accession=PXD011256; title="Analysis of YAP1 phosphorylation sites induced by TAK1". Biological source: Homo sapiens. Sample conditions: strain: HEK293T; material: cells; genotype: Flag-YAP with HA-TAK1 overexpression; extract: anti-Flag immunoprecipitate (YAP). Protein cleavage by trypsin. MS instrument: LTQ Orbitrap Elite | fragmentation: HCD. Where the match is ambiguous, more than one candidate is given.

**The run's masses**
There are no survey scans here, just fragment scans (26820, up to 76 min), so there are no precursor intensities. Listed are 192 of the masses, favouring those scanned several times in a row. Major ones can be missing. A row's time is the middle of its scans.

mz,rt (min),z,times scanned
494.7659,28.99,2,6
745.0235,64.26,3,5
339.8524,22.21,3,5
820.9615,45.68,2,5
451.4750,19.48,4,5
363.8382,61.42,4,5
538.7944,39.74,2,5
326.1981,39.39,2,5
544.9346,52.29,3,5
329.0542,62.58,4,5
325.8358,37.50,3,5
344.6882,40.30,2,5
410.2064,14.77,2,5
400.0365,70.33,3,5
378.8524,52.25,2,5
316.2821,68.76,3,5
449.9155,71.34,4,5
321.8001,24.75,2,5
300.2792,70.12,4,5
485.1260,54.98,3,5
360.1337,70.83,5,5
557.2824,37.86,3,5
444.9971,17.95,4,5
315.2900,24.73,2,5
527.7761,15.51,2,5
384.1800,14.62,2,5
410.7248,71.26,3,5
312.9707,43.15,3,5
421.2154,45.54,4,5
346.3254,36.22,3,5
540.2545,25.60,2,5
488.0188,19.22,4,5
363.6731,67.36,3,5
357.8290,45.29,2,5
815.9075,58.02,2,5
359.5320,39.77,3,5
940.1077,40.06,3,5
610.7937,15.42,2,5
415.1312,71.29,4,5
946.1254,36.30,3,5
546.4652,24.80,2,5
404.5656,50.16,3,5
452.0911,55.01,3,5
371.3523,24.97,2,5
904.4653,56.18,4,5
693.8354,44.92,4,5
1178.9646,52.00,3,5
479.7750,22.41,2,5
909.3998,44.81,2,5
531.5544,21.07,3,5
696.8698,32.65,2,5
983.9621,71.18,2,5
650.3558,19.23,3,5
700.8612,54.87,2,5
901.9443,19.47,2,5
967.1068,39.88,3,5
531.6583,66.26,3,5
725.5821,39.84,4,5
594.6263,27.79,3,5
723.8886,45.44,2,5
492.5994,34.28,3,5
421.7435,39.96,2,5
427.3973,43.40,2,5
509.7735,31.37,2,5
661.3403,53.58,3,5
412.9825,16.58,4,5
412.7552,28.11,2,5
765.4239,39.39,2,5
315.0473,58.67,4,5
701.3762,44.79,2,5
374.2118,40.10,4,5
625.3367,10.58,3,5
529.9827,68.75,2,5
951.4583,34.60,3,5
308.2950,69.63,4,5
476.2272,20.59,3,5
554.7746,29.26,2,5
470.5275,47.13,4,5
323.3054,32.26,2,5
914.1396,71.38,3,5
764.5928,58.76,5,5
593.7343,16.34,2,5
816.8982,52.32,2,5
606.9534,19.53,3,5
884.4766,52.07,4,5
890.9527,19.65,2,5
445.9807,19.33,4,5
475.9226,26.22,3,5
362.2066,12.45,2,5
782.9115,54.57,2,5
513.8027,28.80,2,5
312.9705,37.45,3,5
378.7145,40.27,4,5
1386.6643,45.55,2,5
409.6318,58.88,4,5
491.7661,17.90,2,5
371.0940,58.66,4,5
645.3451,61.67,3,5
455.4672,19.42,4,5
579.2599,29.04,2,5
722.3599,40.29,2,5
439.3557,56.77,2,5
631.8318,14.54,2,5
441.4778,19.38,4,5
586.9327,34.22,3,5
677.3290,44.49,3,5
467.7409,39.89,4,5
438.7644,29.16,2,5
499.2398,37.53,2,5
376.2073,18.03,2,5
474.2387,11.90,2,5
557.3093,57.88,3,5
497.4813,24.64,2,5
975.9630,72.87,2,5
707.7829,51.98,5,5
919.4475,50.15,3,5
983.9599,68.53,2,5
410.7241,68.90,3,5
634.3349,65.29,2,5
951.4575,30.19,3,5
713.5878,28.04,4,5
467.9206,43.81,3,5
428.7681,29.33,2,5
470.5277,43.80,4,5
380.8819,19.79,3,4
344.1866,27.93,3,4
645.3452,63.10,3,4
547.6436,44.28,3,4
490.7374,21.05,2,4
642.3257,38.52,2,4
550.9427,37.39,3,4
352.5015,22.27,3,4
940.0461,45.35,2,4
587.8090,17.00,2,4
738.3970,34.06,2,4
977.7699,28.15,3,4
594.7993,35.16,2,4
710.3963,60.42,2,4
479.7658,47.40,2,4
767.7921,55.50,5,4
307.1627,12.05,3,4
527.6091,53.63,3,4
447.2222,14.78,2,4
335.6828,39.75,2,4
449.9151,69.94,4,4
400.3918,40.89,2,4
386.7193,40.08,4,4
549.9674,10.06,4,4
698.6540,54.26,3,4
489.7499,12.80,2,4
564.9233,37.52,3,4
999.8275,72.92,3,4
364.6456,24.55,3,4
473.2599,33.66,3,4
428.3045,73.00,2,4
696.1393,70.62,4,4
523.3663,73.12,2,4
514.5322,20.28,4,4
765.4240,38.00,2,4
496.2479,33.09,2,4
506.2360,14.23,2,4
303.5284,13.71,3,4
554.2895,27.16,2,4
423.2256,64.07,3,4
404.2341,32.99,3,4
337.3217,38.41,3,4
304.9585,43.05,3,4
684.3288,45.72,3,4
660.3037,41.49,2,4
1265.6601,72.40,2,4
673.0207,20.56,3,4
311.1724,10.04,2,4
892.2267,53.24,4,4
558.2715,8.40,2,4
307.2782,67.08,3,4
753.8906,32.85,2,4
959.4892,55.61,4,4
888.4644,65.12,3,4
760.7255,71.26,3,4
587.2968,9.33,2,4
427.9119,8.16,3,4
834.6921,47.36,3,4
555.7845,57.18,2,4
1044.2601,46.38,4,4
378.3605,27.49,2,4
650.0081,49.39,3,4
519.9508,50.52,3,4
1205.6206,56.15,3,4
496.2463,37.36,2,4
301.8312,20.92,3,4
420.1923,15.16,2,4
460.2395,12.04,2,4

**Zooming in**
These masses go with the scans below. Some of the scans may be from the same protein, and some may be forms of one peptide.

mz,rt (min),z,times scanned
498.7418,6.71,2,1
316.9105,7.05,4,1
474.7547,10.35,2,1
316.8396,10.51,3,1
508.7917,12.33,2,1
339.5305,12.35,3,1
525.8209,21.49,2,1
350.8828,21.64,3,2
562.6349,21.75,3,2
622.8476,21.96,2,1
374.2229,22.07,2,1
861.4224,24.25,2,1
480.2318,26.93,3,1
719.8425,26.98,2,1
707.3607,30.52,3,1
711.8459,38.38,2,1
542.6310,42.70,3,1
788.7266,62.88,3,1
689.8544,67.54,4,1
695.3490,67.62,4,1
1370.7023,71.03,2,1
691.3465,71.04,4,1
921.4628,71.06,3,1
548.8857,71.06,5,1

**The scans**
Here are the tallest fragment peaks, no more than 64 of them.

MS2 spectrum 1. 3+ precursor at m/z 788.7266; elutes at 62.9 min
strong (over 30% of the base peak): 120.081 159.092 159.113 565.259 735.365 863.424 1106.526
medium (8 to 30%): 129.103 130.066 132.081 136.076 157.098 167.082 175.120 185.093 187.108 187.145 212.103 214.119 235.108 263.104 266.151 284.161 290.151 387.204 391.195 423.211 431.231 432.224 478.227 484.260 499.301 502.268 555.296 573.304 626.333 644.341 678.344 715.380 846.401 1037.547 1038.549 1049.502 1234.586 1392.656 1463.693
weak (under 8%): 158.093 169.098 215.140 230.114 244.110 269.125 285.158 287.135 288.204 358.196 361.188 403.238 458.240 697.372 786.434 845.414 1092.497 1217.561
Likeliest peptide: SVPSVFAAAAAGTQGWQGLSSSER (high, 99%)
Source protein: Angiomotin-like protein 2 (AMOTL2, Q9Y2J4)
Explained peaks: 120.081 F immonium | 157.098 internal PS-CO | 158.093 y1-NH3+ | 159.092 W immonium | 159.113 a2+ | 167.082 internal PS-H2O | 169.098 b2-H2O+ | 175.120 y1+ | 185.093 internal PS | 187.108 b2+ | 212.103 internal TQ-H2O | 214.119 internal AAA | 230.114 internal TQ | 244.110 internal GW | 266.151 b3-H2O+ | 284.161 b3+ | 285.158 internal AAAA | 287.135 y2-NH3+ | 290.151 internal FAA | 361.188 internal FAAA | 391.195 y3+ | 423.211 y8-H2O++ | 431.231 internal PSVF | 478.227 y4+ | 502.268 internal PSVFA | 565.259 y5+ | 573.304 internal PSVFAA | 678.344 y6+ | 735.365 y7+ | 845.414 y8-H2O+ | 846.401 y8-NH3+ | 863.424 y8+ | 1049.502 y9+ | 1106.526 y10+ | 1217.561 y11-NH3+ | 1234.586 y11+ | 1392.656 y13+ | 1463.693 y14+

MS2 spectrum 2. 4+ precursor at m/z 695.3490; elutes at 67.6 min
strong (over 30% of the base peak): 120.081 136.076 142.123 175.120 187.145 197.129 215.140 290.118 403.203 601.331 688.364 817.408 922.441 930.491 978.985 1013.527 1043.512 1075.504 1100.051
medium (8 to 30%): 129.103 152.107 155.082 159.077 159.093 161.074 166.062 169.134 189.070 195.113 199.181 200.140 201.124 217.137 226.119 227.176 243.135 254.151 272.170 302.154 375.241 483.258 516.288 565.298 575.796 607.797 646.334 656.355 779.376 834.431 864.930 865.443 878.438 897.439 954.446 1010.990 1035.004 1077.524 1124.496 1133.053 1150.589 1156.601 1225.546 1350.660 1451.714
Likeliest peptide: ITGMLLEIDNSELLHM(ox)LESPESLR with a sodium ion in place of a proton (+21.982 Da) (unlocalised) (fairly high, 90%)
Source protein: Polyadenylate-binding protein 1 (PABPC1, P11940) (or a close relative)
Explained peaks: 175.120 y1+ | 187.145 a2+ | 197.129 b2-H2O+ | 215.140 b2+ | 254.151 b3-H2O+ | 290.118 internal TGM | 302.154 internal GML | 403.203 b4+ | 516.288 b5+ | 575.796 y10-CH4SO++ | 601.331 y5+ | 607.797 y10++ | 688.364 y6+ | 817.408 y7+ | 922.441 y16-CH4SO++ | 930.491 y8+ | 954.446 y16++ | 978.985 y17-CH4SO++ | 1010.990 y17++ | 1013.527 y9-CH4SO+ | 1043.512 y18-CH4SO++ | 1075.504 y18++ | 1077.524 y9+ | 1150.589 y10-CH4SO+ | 1451.714 b13+

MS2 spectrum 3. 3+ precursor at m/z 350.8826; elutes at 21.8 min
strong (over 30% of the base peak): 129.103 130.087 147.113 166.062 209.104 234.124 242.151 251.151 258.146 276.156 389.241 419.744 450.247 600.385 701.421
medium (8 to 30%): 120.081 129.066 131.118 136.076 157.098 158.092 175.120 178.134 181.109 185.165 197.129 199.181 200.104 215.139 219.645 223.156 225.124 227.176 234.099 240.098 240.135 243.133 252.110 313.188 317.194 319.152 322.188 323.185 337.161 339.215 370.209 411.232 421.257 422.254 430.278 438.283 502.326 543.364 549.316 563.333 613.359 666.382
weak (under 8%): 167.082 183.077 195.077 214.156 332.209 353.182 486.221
Likeliest peptide: VLHAQILEK (high, 99%)
Source protein: Angiomotin-like protein 2 (AMOTL2, Q9Y2J4)
Explained peaks: 129.103 y1-H2O+ | 130.087 y1-NH3+ | 147.113 y1+ | 185.165 a2+ | 258.146 y2-H2O+ | 276.156 y2+ | 313.188 internal AQI | 322.188 internal LHA | 332.209 b3-H2O+ | 337.161 internal HAQ | 389.241 y3+ | 411.232 y7-NH3++ | 419.744 y7++ | 421.257 b4+ | 450.247 internal LHAQ | 502.326 y4+ | 549.316 b5+ | 613.359 y5-NH3+ | 701.421 y6+

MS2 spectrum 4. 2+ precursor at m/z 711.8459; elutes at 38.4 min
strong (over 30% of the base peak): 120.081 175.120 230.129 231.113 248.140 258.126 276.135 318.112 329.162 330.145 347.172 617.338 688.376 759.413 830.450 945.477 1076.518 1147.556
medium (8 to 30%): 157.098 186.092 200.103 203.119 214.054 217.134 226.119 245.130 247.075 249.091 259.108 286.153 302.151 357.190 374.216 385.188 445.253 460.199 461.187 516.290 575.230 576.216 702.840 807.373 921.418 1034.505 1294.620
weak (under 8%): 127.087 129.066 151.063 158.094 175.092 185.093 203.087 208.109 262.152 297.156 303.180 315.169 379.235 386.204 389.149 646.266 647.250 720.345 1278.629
Likeliest peptide: QFAMDAAATAAAQR (high, 99%)
Source protein: Angiomotin-like protein 2 (AMOTL2, Q9Y2J4)
Explained peaks: 120.081 F immonium | 158.094 y1-NH3+ | 175.092 internal AM-CO | 175.120 y1+ | 200.103 internal AQ | 203.087 internal AM | 247.075 internal MD | 248.140 a2+ | 258.126 b2-H2O+ | 259.108 b2-NH3+ | 276.135 b2+ | 286.153 y2-NH3+ | 303.180 y2+ | 315.169 internal AAAT | 318.112 internal AMD | 329.162 b3-H2O+ | 330.145 b3-NH3+ | 347.172 b3+ | 357.190 y3-NH3+ | 374.216 y3+ | 389.149 internal AMDA | 445.253 y4+ | 460.199 b4-H2O+ | 461.187 b4-NH3+ | 516.290 y5+ | 575.230 b5-H2O+ | 576.216 b5-NH3+ | 617.338 y6+ | 646.266 b6-H2O+ | 647.250 b6-NH3+ | 688.376 y7+ | 702.840 precursor-H2O++ | 759.413 y8+ | 830.450 y9+ | 945.477 y10+ | 1076.518 y11+ | 1147.556 y12+ | 1294.620 y13+

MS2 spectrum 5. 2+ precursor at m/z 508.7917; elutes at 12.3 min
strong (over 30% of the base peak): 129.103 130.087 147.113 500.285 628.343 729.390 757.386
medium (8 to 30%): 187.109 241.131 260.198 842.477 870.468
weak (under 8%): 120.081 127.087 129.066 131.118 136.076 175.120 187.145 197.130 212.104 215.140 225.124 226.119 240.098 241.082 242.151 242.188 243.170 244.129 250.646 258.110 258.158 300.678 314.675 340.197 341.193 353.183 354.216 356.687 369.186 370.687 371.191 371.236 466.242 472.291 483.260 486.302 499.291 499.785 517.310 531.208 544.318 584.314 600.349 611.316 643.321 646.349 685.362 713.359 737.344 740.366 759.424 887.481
Likeliest peptide: TRLEQELK (high, 99%)
Source protein: Angiomotin-like protein 2 (AMOTL2, Q9Y2J4)
Explained peaks: 129.103 y1-H2O+ | 130.087 y1-NH3+ | 147.113 y1+ | 240.098 internal EQ-H2O | 241.131 b2-NH3+ | 242.188 y2-H2O+ | 243.170 y2-NH3+ | 250.646 b4++ | 258.110 internal EQ | 258.158 b2+ | 260.198 y2+ | 314.675 b5++ | 353.183 internal LEQ-H2O | 354.216 b3-NH3+ | 370.687 b6-NH3++ | 371.191 internal LEQ | 371.236 b3+ | 472.291 a4+ | 483.260 b4-NH3+ | 499.291 y4-H2O+ | 499.785 precursor-H2O++ | 500.285 b4+ | 600.349 a5+ | 611.316 b5-NH3+ | 628.343 b5+ | 646.349 y5+ | 729.390 a6+ | 740.366 b6-NH3+ | 757.386 b6+ | 759.424 y6+ | 842.477 a7+ | 870.468 b7+

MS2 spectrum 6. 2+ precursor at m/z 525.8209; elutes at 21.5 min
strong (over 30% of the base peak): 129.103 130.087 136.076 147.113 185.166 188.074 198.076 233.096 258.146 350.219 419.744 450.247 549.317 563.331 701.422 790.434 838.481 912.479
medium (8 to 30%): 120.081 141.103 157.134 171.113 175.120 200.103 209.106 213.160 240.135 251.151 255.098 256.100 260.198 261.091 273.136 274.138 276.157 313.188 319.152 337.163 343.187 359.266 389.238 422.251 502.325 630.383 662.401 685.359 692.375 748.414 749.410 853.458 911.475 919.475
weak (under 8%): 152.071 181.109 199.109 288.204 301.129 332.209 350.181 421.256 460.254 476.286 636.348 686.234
Same neutral mass as scan 3, in a different charge state and at about the same time. The peaks in common include scan 3's b4+, b5+, y1+, y2+, y3+, y4+, y6+ and y7++.
Likeliest peptide: VLHAQILEK (high, 99%)
Source protein: Angiomotin-like protein 2 (AMOTL2, Q9Y2J4)
Explained peaks: 129.103 y1-H2O+ | 130.087 y1-NH3+ | 147.113 y1+ | 185.166 a2+ | 213.160 b2+ | 258.146 y2-H2O+ | 276.157 y2+ | 313.188 internal AQI | 332.209 b3-H2O+ | 337.163 internal HAQ | 350.219 b3+ | 389.238 y3+ | 419.744 y7++ | 421.256 b4+ | 450.247 internal LHAQ | 476.286 y8++ | 502.325 y4+ | 549.317 b5+ | 630.383 y5+ | 662.401 b6+ | 701.422 y6+ | 838.481 y7+

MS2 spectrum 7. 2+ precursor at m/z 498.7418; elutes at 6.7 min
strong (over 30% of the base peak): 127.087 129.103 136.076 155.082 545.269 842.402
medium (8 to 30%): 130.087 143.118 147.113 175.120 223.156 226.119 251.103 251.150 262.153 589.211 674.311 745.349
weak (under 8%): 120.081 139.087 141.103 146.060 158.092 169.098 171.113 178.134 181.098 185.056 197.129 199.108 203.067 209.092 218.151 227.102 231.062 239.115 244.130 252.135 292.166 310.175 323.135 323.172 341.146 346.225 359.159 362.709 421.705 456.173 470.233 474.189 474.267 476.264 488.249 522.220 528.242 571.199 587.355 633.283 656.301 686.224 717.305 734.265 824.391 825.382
Likeliest peptide: GPPAEGPESR (high, 99%)
Source protein: Angiomotin-like protein 2 (AMOTL2, Q9Y2J4)
Explained peaks: 127.087 a2+ | 141.103 internal PA-CO | 155.082 b2+ | 158.092 y1-NH3+ | 169.098 internal PA | 175.120 y1+ | 199.108 internal PE-CO | 209.092 internal PE-H2O | 227.102 internal PE | 252.135 b3+ | 262.153 y2+ | 323.172 b4+ | 421.705 y8++ | 470.233 y9++ | 488.249 y4+ | 528.242 y5-NH3+ | 545.269 y5+ | 656.301 y6-H2O+ | 674.311 y6+ | 745.349 y7+ | 824.391 y8-H2O+ | 825.382 y8-NH3+ | 842.402 y8+

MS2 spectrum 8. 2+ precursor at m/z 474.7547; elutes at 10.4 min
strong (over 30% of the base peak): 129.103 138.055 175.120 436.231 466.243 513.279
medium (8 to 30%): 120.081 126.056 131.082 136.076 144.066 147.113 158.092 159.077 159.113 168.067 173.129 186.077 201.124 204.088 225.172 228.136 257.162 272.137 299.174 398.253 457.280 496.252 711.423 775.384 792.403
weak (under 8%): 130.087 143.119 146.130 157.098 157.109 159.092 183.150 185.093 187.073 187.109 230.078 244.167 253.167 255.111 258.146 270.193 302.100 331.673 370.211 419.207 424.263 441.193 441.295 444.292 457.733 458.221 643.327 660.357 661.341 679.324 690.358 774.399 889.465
Likeliest peptide: RLQDFNR (high, 99%)
Source protein: Angiomotin-like protein 2 (AMOTL2, Q9Y2J4)
Explained peaks: 120.081 F immonium | 157.109 y1-H2O+ | 158.092 y1-NH3+ | 175.120 y1+ | 253.167 b2-NH3+ | 270.193 b2+ | 272.137 y2-NH3+ | 398.253 b3+ | 419.207 y3-NH3+ | 436.231 y3+ | 466.243 precursor-NH3++ | 496.252 b4-NH3+ | 513.279 b4+ | 643.327 b5-NH3+ | 679.324 y5+ | 774.399 b6+ | 775.384 y6-NH3+ | 792.403 y6+

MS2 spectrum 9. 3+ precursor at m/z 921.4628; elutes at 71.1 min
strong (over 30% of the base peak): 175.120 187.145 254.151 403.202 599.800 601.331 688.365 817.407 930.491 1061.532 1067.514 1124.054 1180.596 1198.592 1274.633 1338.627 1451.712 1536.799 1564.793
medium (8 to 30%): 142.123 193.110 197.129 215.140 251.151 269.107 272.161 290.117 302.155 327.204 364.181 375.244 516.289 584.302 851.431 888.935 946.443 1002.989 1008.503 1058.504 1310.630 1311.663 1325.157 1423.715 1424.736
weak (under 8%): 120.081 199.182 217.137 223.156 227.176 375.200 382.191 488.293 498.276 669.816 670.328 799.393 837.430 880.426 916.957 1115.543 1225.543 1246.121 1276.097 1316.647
Compared with scan 2, this peptide measures about 16.00 Da lighter. The peaks in common include that scan's b4+, b5+, b13+, y1+, y5+, y6+, y7+ and y8+. Shifted by that mass, divided by the ion's charge: that scan's y9+ to 1061.532, y10++ to 599.800, y16++ to 946.443, y17++ to 1002.989, y18++ to 1067.514.
Likeliest peptide: ITGMLLEIDNSELLHMLESPESLR with a sodium ion in place of a proton (+21.982 Da); the site is not settled (fairly high, 90%)
Source protein: Polyadenylate-binding protein 1 (PABPC1, P11940) (or a close relative)
Explained peaks: 175.120 y1+ | 187.145 a2+ | 197.129 b2-H2O+ | 199.182 internal LL-CO | 215.140 b2+ | 223.156 internal LH-CO | 227.176 internal LL | 251.151 internal LH | 254.151 b3-H2O+ | 269.107 internal HM | 272.161 b3+ | 290.117 internal TGM | 302.155 internal GML | 382.191 internal LHM | 403.202 b4+ | 488.293 a5+ | 498.276 b5-H2O+ | 516.289 b5+ | 584.302 y5-NH3+ | 599.800 y10++ | 601.331 y5+ | 688.365 y6+ | 799.393 y7-H2O+ | 817.407 y7+ | 851.431 b15++ | 916.957 b16++ | 930.491 y8+ | 946.443 y16++ | 1002.989 y17++ | 1008.503 b9+ | 1058.504 y18-H2O++ | 1061.532 y9+ | 1067.514 y18++ | 1115.543 y19-NH3++ | 1124.054 y19++ | 1180.596 y20++ | 1198.592 y10+ | 1246.121 y21++ | 1274.633 y22++ | 1310.630 a12+ | 1316.647 y23-NH3++ | 1325.157 y23++ | 1338.627 b12+ | 1423.715 a13+ | 1451.712 b13+ | 1536.799 a14+ | 1564.793 b14+

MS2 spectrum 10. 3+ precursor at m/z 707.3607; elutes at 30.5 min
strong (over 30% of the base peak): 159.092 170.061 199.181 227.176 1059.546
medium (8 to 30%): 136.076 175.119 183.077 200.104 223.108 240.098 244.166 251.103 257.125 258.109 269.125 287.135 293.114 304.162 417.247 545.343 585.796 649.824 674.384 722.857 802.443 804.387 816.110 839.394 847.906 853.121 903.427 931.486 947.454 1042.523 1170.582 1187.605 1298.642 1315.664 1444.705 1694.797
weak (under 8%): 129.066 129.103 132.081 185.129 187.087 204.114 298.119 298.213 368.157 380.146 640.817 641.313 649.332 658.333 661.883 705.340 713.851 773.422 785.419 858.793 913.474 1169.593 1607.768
Likeliest peptide: LLAQSYEQQQEQEKLER (high, 99%)
Source protein: Angiomotin-like protein 2 (AMOTL2, Q9Y2J4)
Explained peaks: 136.076 Y immonium | 175.119 y1+ | 185.129 internal LA | 199.181 a2+ | 200.104 internal AQ | 223.108 internal SY-CO | 227.176 b2+ | 240.098 internal EQ-H2O | 251.103 internal SY | 257.125 internal QQ | 258.109 internal EQ | 287.135 y2-NH3+ | 293.114 internal YE | 298.213 b3+ | 304.162 y2+ | 380.146 internal SYE | 417.247 y3+ | 545.343 y4+ | 585.796 y9-NH3++ | 649.332 y10-H2O++ | 649.824 y10-NH3++ | 658.333 y10++ | 674.384 y5+ | 713.851 y11-H2O++ | 722.857 y11++ | 785.419 y6-NH3+ | 802.443 y6+ | 804.387 y12++ | 839.394 y13-NH3++ | 847.906 y13++ | 903.427 y14-NH3++ | 913.474 y7-H2O+ | 931.486 y7+ | 947.454 y15++ | 1042.523 y8-NH3+ | 1059.546 y8+ | 1169.593 y9-H2O+ | 1170.582 y9-NH3+ | 1187.605 y9+ | 1298.642 y10-NH3+ | 1315.664 y10+ | 1444.705 y11+ | 1607.768 y12+ | 1694.797 y13+

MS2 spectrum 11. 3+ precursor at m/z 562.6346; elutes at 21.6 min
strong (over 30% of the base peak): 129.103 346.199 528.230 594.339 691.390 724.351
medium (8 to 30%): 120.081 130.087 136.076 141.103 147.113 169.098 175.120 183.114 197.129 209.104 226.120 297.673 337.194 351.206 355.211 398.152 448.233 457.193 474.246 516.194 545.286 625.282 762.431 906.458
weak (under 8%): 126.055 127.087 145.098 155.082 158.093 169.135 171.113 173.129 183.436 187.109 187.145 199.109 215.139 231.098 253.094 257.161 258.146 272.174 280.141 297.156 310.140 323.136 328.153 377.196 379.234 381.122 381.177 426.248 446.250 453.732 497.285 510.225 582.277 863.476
Likeliest peptide: APTEEPVVTAPPAAHAK (high, 99%)
Source protein: Angiomotin-like protein 2 (AMOTL2, Q9Y2J4)
Explained peaks: 129.103 y1-H2O+ | 130.087 y1-NH3+ | 141.103 a2+ | 147.113 y1+ | 169.098 b2+ | 169.135 internal PV-CO | 171.113 internal PT-CO | 197.129 internal PV | 199.109 internal PT | 209.104 internal AH | 231.098 internal TE | 280.141 internal AAH | 297.673 y6++ | 310.140 internal PTE-H2O | 328.153 internal PTE | 346.199 y7++ | 355.211 y3+ | 377.196 internal PAAH | 381.177 b4-H2O+ | 426.248 y4+ | 448.233 internal PAAHA | 457.193 internal PTEE | 474.246 internal PPAAH | 497.285 y5+ | 510.225 b5-H2O+ | 528.230 b5+ | 545.286 internal PPAAHA | 594.339 y6+ | 625.282 b6+ | 691.390 y7+ | 724.351 b7+ | 762.431 y8+ | 863.476 y9+ | 906.458 b9-H2O+

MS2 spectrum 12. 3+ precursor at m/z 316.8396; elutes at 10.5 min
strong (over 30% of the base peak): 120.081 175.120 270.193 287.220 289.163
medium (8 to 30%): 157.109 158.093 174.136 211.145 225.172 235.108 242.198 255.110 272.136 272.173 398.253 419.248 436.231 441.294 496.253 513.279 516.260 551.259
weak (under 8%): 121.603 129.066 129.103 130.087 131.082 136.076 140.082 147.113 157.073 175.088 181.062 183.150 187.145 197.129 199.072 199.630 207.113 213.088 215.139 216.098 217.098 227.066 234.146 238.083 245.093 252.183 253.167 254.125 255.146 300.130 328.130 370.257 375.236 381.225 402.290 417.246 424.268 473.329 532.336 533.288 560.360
The same neutral mass as scan 8, at another charge and at about the same time. The peaks in common include that scan's b2+, b3+, b4+, y1+ and y3+.
Likeliest peptide: RLQDFNR (high, 99%)
Source protein: Angiomotin-like protein 2 (AMOTL2, Q9Y2J4)
Explained peaks: 120.081 F immonium | 157.109 y1-H2O+ | 158.093 y1-NH3+ | 175.120 y1+ | 199.630 b3++ | 242.198 a2+ | 252.183 b2-H2O+ | 253.167 b2-NH3+ | 270.193 b2+ | 272.136 y2-NH3+ | 289.163 y2+ | 370.257 a3+ | 381.225 b3-NH3+ | 398.253 b3+ | 436.231 y3+ | 496.253 b4-NH3+ | 513.279 b4+ | 551.259 y4+

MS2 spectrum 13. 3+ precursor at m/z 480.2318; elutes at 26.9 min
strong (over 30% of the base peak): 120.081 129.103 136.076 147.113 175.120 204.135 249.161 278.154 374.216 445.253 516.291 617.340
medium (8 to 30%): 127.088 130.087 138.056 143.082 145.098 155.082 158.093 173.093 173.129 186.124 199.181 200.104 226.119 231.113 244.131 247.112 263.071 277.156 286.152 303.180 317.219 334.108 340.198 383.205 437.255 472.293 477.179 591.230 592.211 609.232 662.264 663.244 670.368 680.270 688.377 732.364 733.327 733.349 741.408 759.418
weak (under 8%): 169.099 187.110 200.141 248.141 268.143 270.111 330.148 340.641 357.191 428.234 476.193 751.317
Compared with scan 4, this peptide measures about 16.00 Da heavier. Shared peaks include scan 4's y1+, y2+, y3+, y4+, y5+, y6+, y7+ and y8+.
Likeliest peptide: QFAM(ox)DAAATAAAQR (high, 99%)
Source protein: Angiomotin-like protein 2 (AMOTL2, Q9Y2J4)
Explained peaks: 120.081 F immonium | 143.082 internal AA | 145.098 internal AT-CO | 155.082 internal AT-H2O | 158.093 y1-NH3+ | 173.093 internal AT | 175.120 y1+ | 200.104 internal AQ | 226.119 internal AAT-H2O | 244.131 internal AAT | 248.141 a2+ | 263.071 internal M(ox)D | 286.152 y2-NH3+ | 303.180 y2+ | 330.148 b3-NH3+ | 334.108 internal AM(ox)D | 357.191 y3-NH3+ | 374.216 y3+ | 445.253 y4+ | 476.193 b4-H2O+ | 477.179 b4-NH3+ | 516.291 y5+ | 591.230 b5-H2O+ | 592.211 b5-NH3+ | 609.232 b5+ | 617.340 y6+ | 662.264 b6-H2O+ | 663.244 b6-NH3+ | 670.368 y7-H2O+ | 680.270 b6+ | 688.377 y7+ | 741.408 y8-H2O+ | 751.317 b7+ | 759.418 y8+

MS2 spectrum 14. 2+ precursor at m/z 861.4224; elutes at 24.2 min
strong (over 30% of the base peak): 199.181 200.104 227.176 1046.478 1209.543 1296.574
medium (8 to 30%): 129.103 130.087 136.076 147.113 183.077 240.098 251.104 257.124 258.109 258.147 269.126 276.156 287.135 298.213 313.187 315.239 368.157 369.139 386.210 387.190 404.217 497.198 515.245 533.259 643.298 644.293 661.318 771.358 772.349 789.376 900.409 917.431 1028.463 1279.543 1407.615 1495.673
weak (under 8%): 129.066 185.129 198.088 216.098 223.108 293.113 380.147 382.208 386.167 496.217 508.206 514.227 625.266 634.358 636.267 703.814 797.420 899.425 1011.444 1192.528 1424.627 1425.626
Against scan 10, the neutral mass is about 398.23 Da lighter. The peaks in common include that scan's b2+ and b3+. Moved by the same mass: scan 10's y4+ to 147.113 (y1+ here), y5+ to 276.156 (y2+ here), y6+ to 404.217 (y3+ here), y7+ to 533.259 (y4+ here), y8+ to 661.318 (y5+ here).
Likeliest peptide: LLAQSYEQQQEQEK (high, 99%)
Source protein: Angiomotin-like protein 2 (AMOTL2, Q9Y2J4)
Explained peaks: 129.103 y1-H2O+ | 130.087 y1-NH3+ | 136.076 Y immonium | 147.113 y1+ | 185.129 internal LA | 198.088 internal QS-H2O | 199.181 a2+ | 200.104 internal AQ | 216.098 internal QS | 223.108 internal SY-CO | 227.176 b2+ | 240.098 internal EQ-H2O | 251.104 internal SY | 257.124 internal QQ | 258.109 internal EQ | 258.147 y2-H2O+ | 269.126 internal AQS-H2O | 276.156 y2+ | 287.135 internal AQS | 293.113 internal YE | 298.213 b3+ | 313.187 internal LAQ | 368.157 internal EQQ-H2O | 380.147 internal SYE | 386.167 internal EQQ | 387.190 y3-NH3+ | 404.217 y3+ | 508.206 internal QSYE | 514.227 internal EQQQ | 515.245 y4-H2O+ | 533.259 y4+ | 644.293 y5-NH3+ | 661.318 y5+ | 703.814 y11-H2O++ | 771.358 y6-H2O+ | 772.349 y6-NH3+ | 789.376 y6+ | 899.425 y7-H2O+ | 900.409 y7-NH3+ | 917.431 y7+ | 1028.463 y8-H2O+ | 1046.478 y8+ | 1209.543 y9+ | 1279.543 y10-NH3+ | 1296.574 y10+ | 1407.615 y11-NH3+ | 1424.627 y11+ | 1425.626 y11+ M+1 | 1495.673 y12+

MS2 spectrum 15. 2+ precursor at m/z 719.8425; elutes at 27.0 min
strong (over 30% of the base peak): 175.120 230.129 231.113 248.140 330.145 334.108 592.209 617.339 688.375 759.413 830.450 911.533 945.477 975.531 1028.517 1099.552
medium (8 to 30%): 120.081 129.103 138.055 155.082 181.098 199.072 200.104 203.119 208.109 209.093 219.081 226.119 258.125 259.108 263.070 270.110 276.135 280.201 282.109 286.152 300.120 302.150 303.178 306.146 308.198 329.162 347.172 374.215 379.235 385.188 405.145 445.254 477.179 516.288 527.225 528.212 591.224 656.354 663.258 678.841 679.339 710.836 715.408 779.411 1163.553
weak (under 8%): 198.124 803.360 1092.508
The same neutral mass as scan 13, at another charge and at about the same time. Recurring here: that scan's y1+, y2+, y3+, y4+, y5+, y6+, y7+ and y8+.
Likeliest peptide: QFAM(ox)DAAATAAAQR (high, 99%)
Source protein: Angiomotin-like protein 2 (AMOTL2, Q9Y2J4)
Explained peaks: 120.081 F immonium | 175.120 y1+ | 200.104 internal AQ | 219.081 internal AM(ox) | 248.140 a2+ | 258.125 b2-H2O+ | 259.108 b2-NH3+ | 263.070 internal M(ox)D | 276.135 b2+ | 286.152 y2-NH3+ | 303.178 y2+ | 329.162 b3-H2O+ | 330.145 b3-NH3+ | 334.108 internal AM(ox)D | 347.172 b3+ | 374.215 y3+ | 405.145 internal AM(ox)DA | 445.254 y4+ | 477.179 b4-NH3+ | 516.288 y5+ | 591.224 b5-H2O+ | 592.209 b5-NH3+ | 617.339 y6+ | 688.375 y7+ | 710.836 precursor-H2O++ | 759.413 y8+ | 830.450 y9+ | 945.477 y10+ | 1028.517 y11-CH4SO+ | 1092.508 y11+ | 1099.552 y12-CH4SO+ | 1163.553 y12+

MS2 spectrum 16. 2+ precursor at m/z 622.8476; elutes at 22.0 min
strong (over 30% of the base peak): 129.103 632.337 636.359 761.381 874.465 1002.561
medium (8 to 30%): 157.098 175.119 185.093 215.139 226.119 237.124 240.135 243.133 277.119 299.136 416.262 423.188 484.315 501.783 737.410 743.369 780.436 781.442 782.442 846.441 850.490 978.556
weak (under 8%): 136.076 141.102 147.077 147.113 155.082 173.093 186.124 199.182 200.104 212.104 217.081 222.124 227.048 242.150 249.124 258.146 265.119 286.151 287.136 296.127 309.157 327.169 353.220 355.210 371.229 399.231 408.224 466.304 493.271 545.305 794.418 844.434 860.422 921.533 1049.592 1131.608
Likeliest peptide: IEKLESEIQR (high, 99%)
Source protein: Angiomotin-like protein 2 (AMOTL2, Q9Y2J4)
Explained peaks: 175.119 y1+ | 215.139 a2+ | 217.081 internal ES | 240.135 internal EK-H2O | 242.150 internal IQ | 243.133 b2+ | 258.146 internal EK | 286.151 y2-NH3+ | 353.220 b3-H2O+ | 371.229 b3+ | 416.262 y3+ | 466.304 b4-H2O+ | 484.315 b4+ | 493.271 y8-NH3++ | 501.783 y8++ | 545.305 y4+ | 632.337 y5+ | 743.369 y6-H2O+ | 761.381 y6+ | 874.465 y7+ | 1002.561 y8+ | 1131.608 y9+

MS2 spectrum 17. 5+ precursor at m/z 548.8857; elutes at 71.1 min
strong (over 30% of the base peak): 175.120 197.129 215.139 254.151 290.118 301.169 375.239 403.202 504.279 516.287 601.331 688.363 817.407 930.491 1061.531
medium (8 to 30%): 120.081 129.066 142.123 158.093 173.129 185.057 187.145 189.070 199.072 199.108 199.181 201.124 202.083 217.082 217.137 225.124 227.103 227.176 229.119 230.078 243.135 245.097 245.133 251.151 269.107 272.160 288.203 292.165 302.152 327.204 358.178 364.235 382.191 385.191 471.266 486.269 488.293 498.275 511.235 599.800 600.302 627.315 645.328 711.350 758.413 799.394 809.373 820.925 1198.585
Compared with scan 9, this peptide measures about 21.97 Da lighter. The peaks in common include scan 9's y1+, y5+, y6+, y7+, y8+, y9+, y10+ and y10++.
Likeliest peptide: ITGMLLEIDNSELLHMLESPESLR (high, 99%)
Source protein: Polyadenylate-binding protein 1 (PABPC1, P11940) (or a close relative)
Explained peaks: 158.093 y1-NH3+ | 173.129 internal SL-CO | 175.120 y1+ | 187.145 a2+ | 189.070 internal GM | 197.129 b2-H2O+ | 199.072 internal SE-H2O | 199.108 internal PE-CO | 199.181 internal LL-CO | 201.124 internal SL | 202.083 internal NS | 215.139 b2+ | 217.082 internal SE | 217.137 internal ML-CO | 225.124 internal LE-H2O | 227.103 internal PE | 227.176 internal LL | 229.119 internal ID | 230.078 internal DN | 243.135 internal LE | 245.133 internal ML | 251.151 internal LH | 254.151 b3-H2O+ | 269.107 internal HM | 272.160 b3+ | 288.203 y2+ | 290.118 internal TGM | 292.165 y5-H2O++ | 301.169 y5++ | 302.152 internal GML | 364.235 internal LLH | 375.239 y3+ | 382.191 internal LHM | 385.191 b4-H2O+ | 403.202 b4+ | 486.269 y4-H2O+ | 488.293 a5+ | 498.275 b5-H2O+ | 504.279 y4+ | 511.235 internal HMLE | 516.287 b5+ | 599.800 y10++ | 600.302 y10++ M+1 | 601.331 y5+ | 688.363 y6+ | 758.413 b7+ | 799.394 y7-H2O+ | 817.407 y7+ | 820.925 y14++ | 930.491 y8+ | 1061.531 y9+ | 1198.585 y10+

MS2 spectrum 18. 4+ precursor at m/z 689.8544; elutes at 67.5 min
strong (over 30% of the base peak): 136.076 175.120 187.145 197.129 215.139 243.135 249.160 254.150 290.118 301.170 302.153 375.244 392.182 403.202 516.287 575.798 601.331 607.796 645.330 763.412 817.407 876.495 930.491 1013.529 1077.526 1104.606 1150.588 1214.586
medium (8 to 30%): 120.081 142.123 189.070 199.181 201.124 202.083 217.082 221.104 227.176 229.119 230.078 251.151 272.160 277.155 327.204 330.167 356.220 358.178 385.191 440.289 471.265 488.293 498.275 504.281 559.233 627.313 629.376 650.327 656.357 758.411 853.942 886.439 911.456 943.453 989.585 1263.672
Relative to scan 17, this peptide measures about 16.00 Da heavier. The peaks in common include scan 17's b5+, b7+, y1+, y4+, y5+, y5++, y7+ and y8+. Shifted by that mass, divided by the ion's charge: that scan's y9+ to 1077.526, y10+ to 1214.586, y10++ to 607.796.
Likeliest peptide: ITGMLLEIDNSELLHM(ox)LESPESLR (high, 99%)
Source protein: Polyadenylate-binding protein 1 (PABPC1, P11940) (or a close relative)
Explained peaks: 175.120 y1+ | 187.145 a2+ | 189.070 internal GM | 197.129 b2-H2O+ | 199.181 internal LL-CO | 201.124 internal SL | 202.083 internal NS | 215.139 b2+ | 217.082 internal SE | 227.176 internal LL | 229.119 internal ID | 230.078 internal DN | 243.135 internal LE | 251.151 internal LH | 254.150 b3-H2O+ | 272.160 b3+ | 290.118 internal TGM | 301.170 y5++ | 302.153 internal GML | 330.167 internal SEL | 356.220 internal LLE | 385.191 b4-H2O+ | 403.202 b4+ | 488.293 a5+ | 498.275 b5-H2O+ | 504.281 y4+ | 516.287 b5+ | 575.798 y10-CH4SO++ | 601.331 y5+ | 607.796 y10++ | 629.376 b6+ | 758.411 b7+ | 817.407 y7+ | 911.456 y16-CH4SO++ | 930.491 y8+ | 943.453 y16++ | 1013.529 y9-CH4SO+ | 1077.526 y9+ | 1150.588 y10-CH4SO+ | 1214.586 y10+ | 1263.672 y11-CH4SO+

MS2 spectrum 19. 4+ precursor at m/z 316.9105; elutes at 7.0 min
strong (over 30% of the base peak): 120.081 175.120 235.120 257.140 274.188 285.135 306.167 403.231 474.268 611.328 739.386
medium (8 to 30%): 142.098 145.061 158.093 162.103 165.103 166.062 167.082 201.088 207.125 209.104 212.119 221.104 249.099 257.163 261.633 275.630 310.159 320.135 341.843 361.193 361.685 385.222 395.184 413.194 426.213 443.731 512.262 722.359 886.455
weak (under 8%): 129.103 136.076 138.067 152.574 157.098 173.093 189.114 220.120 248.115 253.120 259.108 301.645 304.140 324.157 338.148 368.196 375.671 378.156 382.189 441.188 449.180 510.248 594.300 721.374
Likeliest peptide: GSPHFQHAEVR (high, 99%)
Source protein: Angiomotin-like protein 2 (AMOTL2, Q9Y2J4)
Explained peaks: 120.081 F immonium | 145.061 b2+ | 158.093 y1-NH3+ | 173.093 internal AE-CO | 175.120 y1+ | 201.088 internal AE | 207.125 internal PH-CO | 209.104 internal HA | 235.120 internal PH | 257.140 internal HF-CO | 257.163 y2-NH3+ | 274.188 y2+ | 285.135 internal HF | 306.167 y5++ | 320.135 internal HAE-H2O | 338.148 internal HAE | 341.843 y8+++ | 361.193 y6-H2O++ | 361.685 y6-NH3++ | 382.189 internal PHF | 385.222 y3-H2O+ | 403.231 y3+ | 413.194 internal HFQ | 443.731 y7++ | 474.268 y4+ | 510.248 internal PHFQ | 512.262 y8++ | 594.300 y5-NH3+ | 611.328 y5+ | 721.374 y6-H2O+ | 722.359 y6-NH3+ | 739.386 y6+ | 886.455 y7+

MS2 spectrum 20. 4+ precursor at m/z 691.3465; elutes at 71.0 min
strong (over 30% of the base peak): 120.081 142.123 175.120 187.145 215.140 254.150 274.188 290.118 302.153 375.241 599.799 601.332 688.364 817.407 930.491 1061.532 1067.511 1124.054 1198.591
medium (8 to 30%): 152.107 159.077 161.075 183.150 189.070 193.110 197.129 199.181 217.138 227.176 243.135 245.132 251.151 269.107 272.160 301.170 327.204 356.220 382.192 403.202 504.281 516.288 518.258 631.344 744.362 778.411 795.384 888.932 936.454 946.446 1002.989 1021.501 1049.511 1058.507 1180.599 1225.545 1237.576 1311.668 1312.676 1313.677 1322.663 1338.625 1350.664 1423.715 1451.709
The same neutral mass as scan 9, in a different charge state and at about the same time. A modification may sit on another residue here, which would move the fragments between the two sites. The peaks in common include that scan's y9+, y10+, y10++, y16++, y17++, y18++, y19++ and y20++.
Likeliest peptide: ITGMLLEIDNSELLHMLESPESLR, carrying a sodium ion in place of a proton (+21.982 Da) at an undetermined site (fairly high, 90%)
Source protein: Polyadenylate-binding protein 1 (PABPC1, P11940) (or a close relative)
Explained peaks: 159.077 internal TG | 161.075 internal GM-CO | 175.120 y1+ | 187.145 a2+ | 189.070 internal GM | 197.129 b2-H2O+ | 199.181 internal LL-CO | 215.140 b2+ | 217.138 internal ML-CO | 227.176 internal LL | 243.135 internal LE | 245.132 internal ML | 251.151 internal LH | 254.150 b3-H2O+ | 269.107 internal HM | 272.160 b3+ | 290.118 internal TGM | 301.170 y5++ | 302.153 internal GML | 356.220 internal LLE | 382.192 internal LHM | 403.202 b4+ | 504.281 y4+ | 516.288 b5+ | 599.799 y10++ | 601.332 y5+ | 688.364 y6+ | 817.407 y7+ | 888.932 y15++ | 930.491 y8+ | 946.446 y16++ | 1002.989 y17++ | 1058.507 y18-H2O++ | 1061.532 y9+ | 1067.511 y18++ | 1124.054 y19++ | 1180.599 y20++ | 1198.591 y10+ | 1311.668 y11+ | 1312.676 y11+ M+1 | 1313.677 y11+ M+2 | 1338.625 b12+ | 1423.715 a13+ | 1451.709 b13+

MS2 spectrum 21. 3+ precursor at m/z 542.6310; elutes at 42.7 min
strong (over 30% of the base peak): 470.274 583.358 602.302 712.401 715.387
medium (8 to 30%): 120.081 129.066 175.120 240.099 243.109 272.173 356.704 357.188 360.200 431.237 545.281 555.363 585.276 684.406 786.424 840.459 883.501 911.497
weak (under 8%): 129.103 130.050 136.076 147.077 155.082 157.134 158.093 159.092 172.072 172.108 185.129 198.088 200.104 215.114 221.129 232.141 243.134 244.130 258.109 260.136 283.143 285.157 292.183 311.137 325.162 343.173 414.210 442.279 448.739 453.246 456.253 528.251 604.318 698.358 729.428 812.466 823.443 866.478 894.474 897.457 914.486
Likeliest peptide: RAELLEQALGNAQGR (high, 99%)
Source protein: Angiomotin-like protein 2 (AMOTL2, Q9Y2J4)
Explained peaks: 157.134 internal AL-CO | 158.093 y1-NH3+ | 172.072 internal GN | 172.108 internal QA-CO | 175.120 y1+ | 185.129 internal AL | 200.104 internal QA | 215.114 y2-NH3+ | 232.141 y2+ | 240.099 internal EQ-H2O | 243.109 internal GNA | 243.134 internal EL | 258.109 internal EQ | 285.157 internal LGN | 292.183 b5++ | 343.173 y3-NH3+ | 356.704 b6++ | 357.188 b3+ | 360.200 y3+ | 414.210 y4-NH3+ | 431.237 y4+ | 442.279 a4+ | 453.246 b4-NH3+ | 456.253 b8++ | 470.274 b4+ | 528.251 y5-NH3+ | 545.281 y5+ | 555.363 a5+ | 583.358 b5+ | 585.276 y6-NH3+ | 602.302 y6+ | 684.406 a6+ | 698.358 y7-NH3+ | 712.401 b6+ | 715.387 y7+ | 786.424 y8+ | 812.466 a7+ | 840.459 b7+ | 883.501 a8+ | 894.474 b8-NH3+ | 897.457 y9-NH3+ | 911.497 b8+ | 914.486 y9+

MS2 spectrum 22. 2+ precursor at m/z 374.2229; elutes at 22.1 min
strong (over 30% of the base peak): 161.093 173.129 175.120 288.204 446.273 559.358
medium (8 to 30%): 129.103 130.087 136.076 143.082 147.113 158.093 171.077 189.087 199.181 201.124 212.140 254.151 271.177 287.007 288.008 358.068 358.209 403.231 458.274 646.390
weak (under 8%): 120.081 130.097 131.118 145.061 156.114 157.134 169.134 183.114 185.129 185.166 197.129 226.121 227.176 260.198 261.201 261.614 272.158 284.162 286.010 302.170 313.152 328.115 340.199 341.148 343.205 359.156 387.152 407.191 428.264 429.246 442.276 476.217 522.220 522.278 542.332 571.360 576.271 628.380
Likeliest peptide: TSLASLR (fairly high, 95%)
Source protein: Junctophilin-1 (JPH1, Q9HDC5) (or a close relative)
Explained peaks: 157.134 internal LA-CO | 158.093 y1-NH3+ | 161.093 a2+ | 171.077 b2-H2O+ | 173.129 internal SL-CO | 175.120 y1+ | 183.114 internal SL-H2O | 185.129 internal LA | 189.087 b2+ | 201.124 internal SL | 271.177 y2-NH3+ | 284.162 b3-H2O+ | 288.204 y2+ | 302.170 b3+ | 358.209 y3-NH3+ | 428.264 y4-H2O+ | 429.246 y4-NH3+ | 446.273 y4+ | 542.332 y5-NH3+ | 559.358 y5+ | 628.380 y6-H2O+ | 646.390 y6+

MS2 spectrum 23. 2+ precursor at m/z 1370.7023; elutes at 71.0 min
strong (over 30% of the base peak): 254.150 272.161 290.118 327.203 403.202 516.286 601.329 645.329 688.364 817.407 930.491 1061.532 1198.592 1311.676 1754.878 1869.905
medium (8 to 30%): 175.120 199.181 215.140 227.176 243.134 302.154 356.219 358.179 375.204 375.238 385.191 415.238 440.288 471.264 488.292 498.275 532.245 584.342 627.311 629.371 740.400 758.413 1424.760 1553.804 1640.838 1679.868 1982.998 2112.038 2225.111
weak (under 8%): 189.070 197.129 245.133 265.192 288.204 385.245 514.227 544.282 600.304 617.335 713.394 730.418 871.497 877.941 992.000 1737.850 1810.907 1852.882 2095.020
Same neutral mass as scan 17, in a different charge state and at about the same time. The peaks in common include that scan's y2+, y3+, y5+, y6+, y7+, y8+, y9+ and y10+.
Likeliest peptide: ITGMLLEIDNSELLHMLESPESLR (high, 99%)
Source protein: Polyadenylate-binding protein 1 (PABPC1, P11940) (or a close relative)
Explained peaks: 175.120 y1+ | 189.070 internal GM | 197.129 b2-H2O+ | 199.181 internal LL-CO | 215.140 b2+ | 227.176 internal LL | 243.134 internal LE | 245.133 internal ML | 254.150 b3-H2O+ | 272.161 b3+ | 288.204 y2+ | 290.118 internal TGM | 302.154 internal GML | 356.219 internal LLE | 375.204 a4+ | 375.238 y3+ | 385.191 b4-H2O+ | 403.202 b4+ | 415.238 internal GMLL | 488.292 a5+ | 498.275 b5-H2O+ | 516.286 b5+ | 601.329 y5+ | 629.371 b6+ | 688.364 y6+ | 730.418 a7+ | 740.400 b7-H2O+ | 758.413 b7+ | 817.407 y7+ | 871.497 b8+ | 877.941 y15++ | 930.491 y8+ | 992.000 y17++ | 1061.532 y9+ | 1198.592 y10+ | 1311.676 y11+ | 1424.760 y12+ | 1553.804 y13+ | 1640.838 y14+ | 1679.868 b15+ | 1737.850 y15-NH3+ | 1754.878 y15+ | 1810.907 b16+ | 1852.882 y16-NH3+ | 1869.905 y16+ | 1982.998 y17+ | 2095.020 y18-NH3+ | 2112.038 y18+ | 2225.111 y19+

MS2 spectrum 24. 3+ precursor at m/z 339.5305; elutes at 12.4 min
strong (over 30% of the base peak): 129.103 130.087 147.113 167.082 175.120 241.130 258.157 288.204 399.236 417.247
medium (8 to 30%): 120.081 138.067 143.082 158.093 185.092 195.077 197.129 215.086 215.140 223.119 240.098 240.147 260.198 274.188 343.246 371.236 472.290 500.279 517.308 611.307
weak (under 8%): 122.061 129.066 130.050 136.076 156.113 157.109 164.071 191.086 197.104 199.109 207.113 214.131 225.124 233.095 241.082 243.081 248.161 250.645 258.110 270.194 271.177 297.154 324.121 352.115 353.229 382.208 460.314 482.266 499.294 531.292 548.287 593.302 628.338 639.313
Same neutral mass as scan 5, at another charge and at about the same time. The peaks in common include that scan's b2+, b3+, b4+, b4++, b5+, y1+ and y2+.
Likeliest peptide: TRLEQELK (high, 99%)
Source protein: Angiomotin-like protein 2 (AMOTL2, Q9Y2J4)
Explained peaks: 129.103 y1-H2O+ | 130.087 y1-NH3+ | 147.113 y1+ | 240.147 b2-H2O+ | 241.130 b2-NH3+ | 250.645 b4++ | 258.157 b2+ | 260.198 y2+ | 343.246 a3+ | 353.229 b3-H2O+ | 371.236 b3+ | 399.236 internal RLE | 472.290 a4+ | 482.266 b4-H2O+ | 499.294 y4-H2O+ | 500.279 b4+ | 517.308 y4+ | 611.307 b5-NH3+ | 628.338 b5+

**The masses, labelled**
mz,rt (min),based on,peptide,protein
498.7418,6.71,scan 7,GPPAEGPESR,AMOTL2
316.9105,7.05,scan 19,GSPHFQHAEVR,AMOTL2
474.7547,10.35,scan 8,RLQDFNR,AMOTL2
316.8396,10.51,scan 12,RLQDFNR,AMOTL2
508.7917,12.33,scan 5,TRLEQELK,AMOTL2
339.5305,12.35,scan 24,TRLEQELK,AMOTL2
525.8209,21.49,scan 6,VLHAQILEK,AMOTL2
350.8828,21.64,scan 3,VLHAQILEK,AMOTL2
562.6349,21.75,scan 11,APTEEPVVTAPPAAHAK,AMOTL2
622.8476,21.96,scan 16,IEKLESEIQR,AMOTL2
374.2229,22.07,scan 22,TSLASLR,JPH1 (or a close relative)
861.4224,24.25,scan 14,LLAQSYEQQQEQEK,AMOTL2
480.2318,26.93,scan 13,QFAM(ox)DAAATAAAQR,AMOTL2
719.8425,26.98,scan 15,QFAM(ox)DAAATAAAQR,AMOTL2
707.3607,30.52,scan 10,LLAQSYEQQQEQEKLER,AMOTL2
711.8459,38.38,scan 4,QFAMDAAATAAAQR,AMOTL2
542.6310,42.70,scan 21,RAELLEQALGNAQGR,AMOTL2
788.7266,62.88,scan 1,SVPSVFAAAAAGTQGWQGLSSSER,AMOTL2
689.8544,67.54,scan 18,ITGMLLEIDNSELLHM(ox)LESPESLR,PABPC1 (or a close relative)
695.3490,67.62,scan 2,ITGMLLEIDNSELLHM(ox)LESPESLR + a sodium ion in place of a proton (+21.982 Da) (site open),PABPC1 (or a close relative)
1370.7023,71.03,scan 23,ITGMLLEIDNSELLHMLESPESLR,PABPC1 (or a close relative)
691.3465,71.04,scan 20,"ITGMLLEIDNSELLHMLESPESLR plus a sodium ion in place of a proton (+21.982 Da), site not determined",PABPC1 (or a close relative)
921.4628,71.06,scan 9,"ITGMLLEIDNSELLHMLESPESLR and a sodium ion in place of a proton (+21.982 Da), position not fixed by the fragments",PABPC1 (or a close relative)
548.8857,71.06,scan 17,ITGMLLEIDNSELLHMLESPESLR,PABPC1 (or a close relative)

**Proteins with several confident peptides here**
- Scans 1, 3, 4, 5, 6, 7, 8, 10, 11, 12, 13, 14, 15, 16, 19, 21 and 24: 12 peptides of Angiomotin-like protein 2 (AMOTL2, Q9Y2J4). These scans cover residues 198-207, 235-245, 345-354, 386-392, 423-439, 454-468, 512-519, 581-594, 631-639, 667-690 and 704-720 of its 779 residues.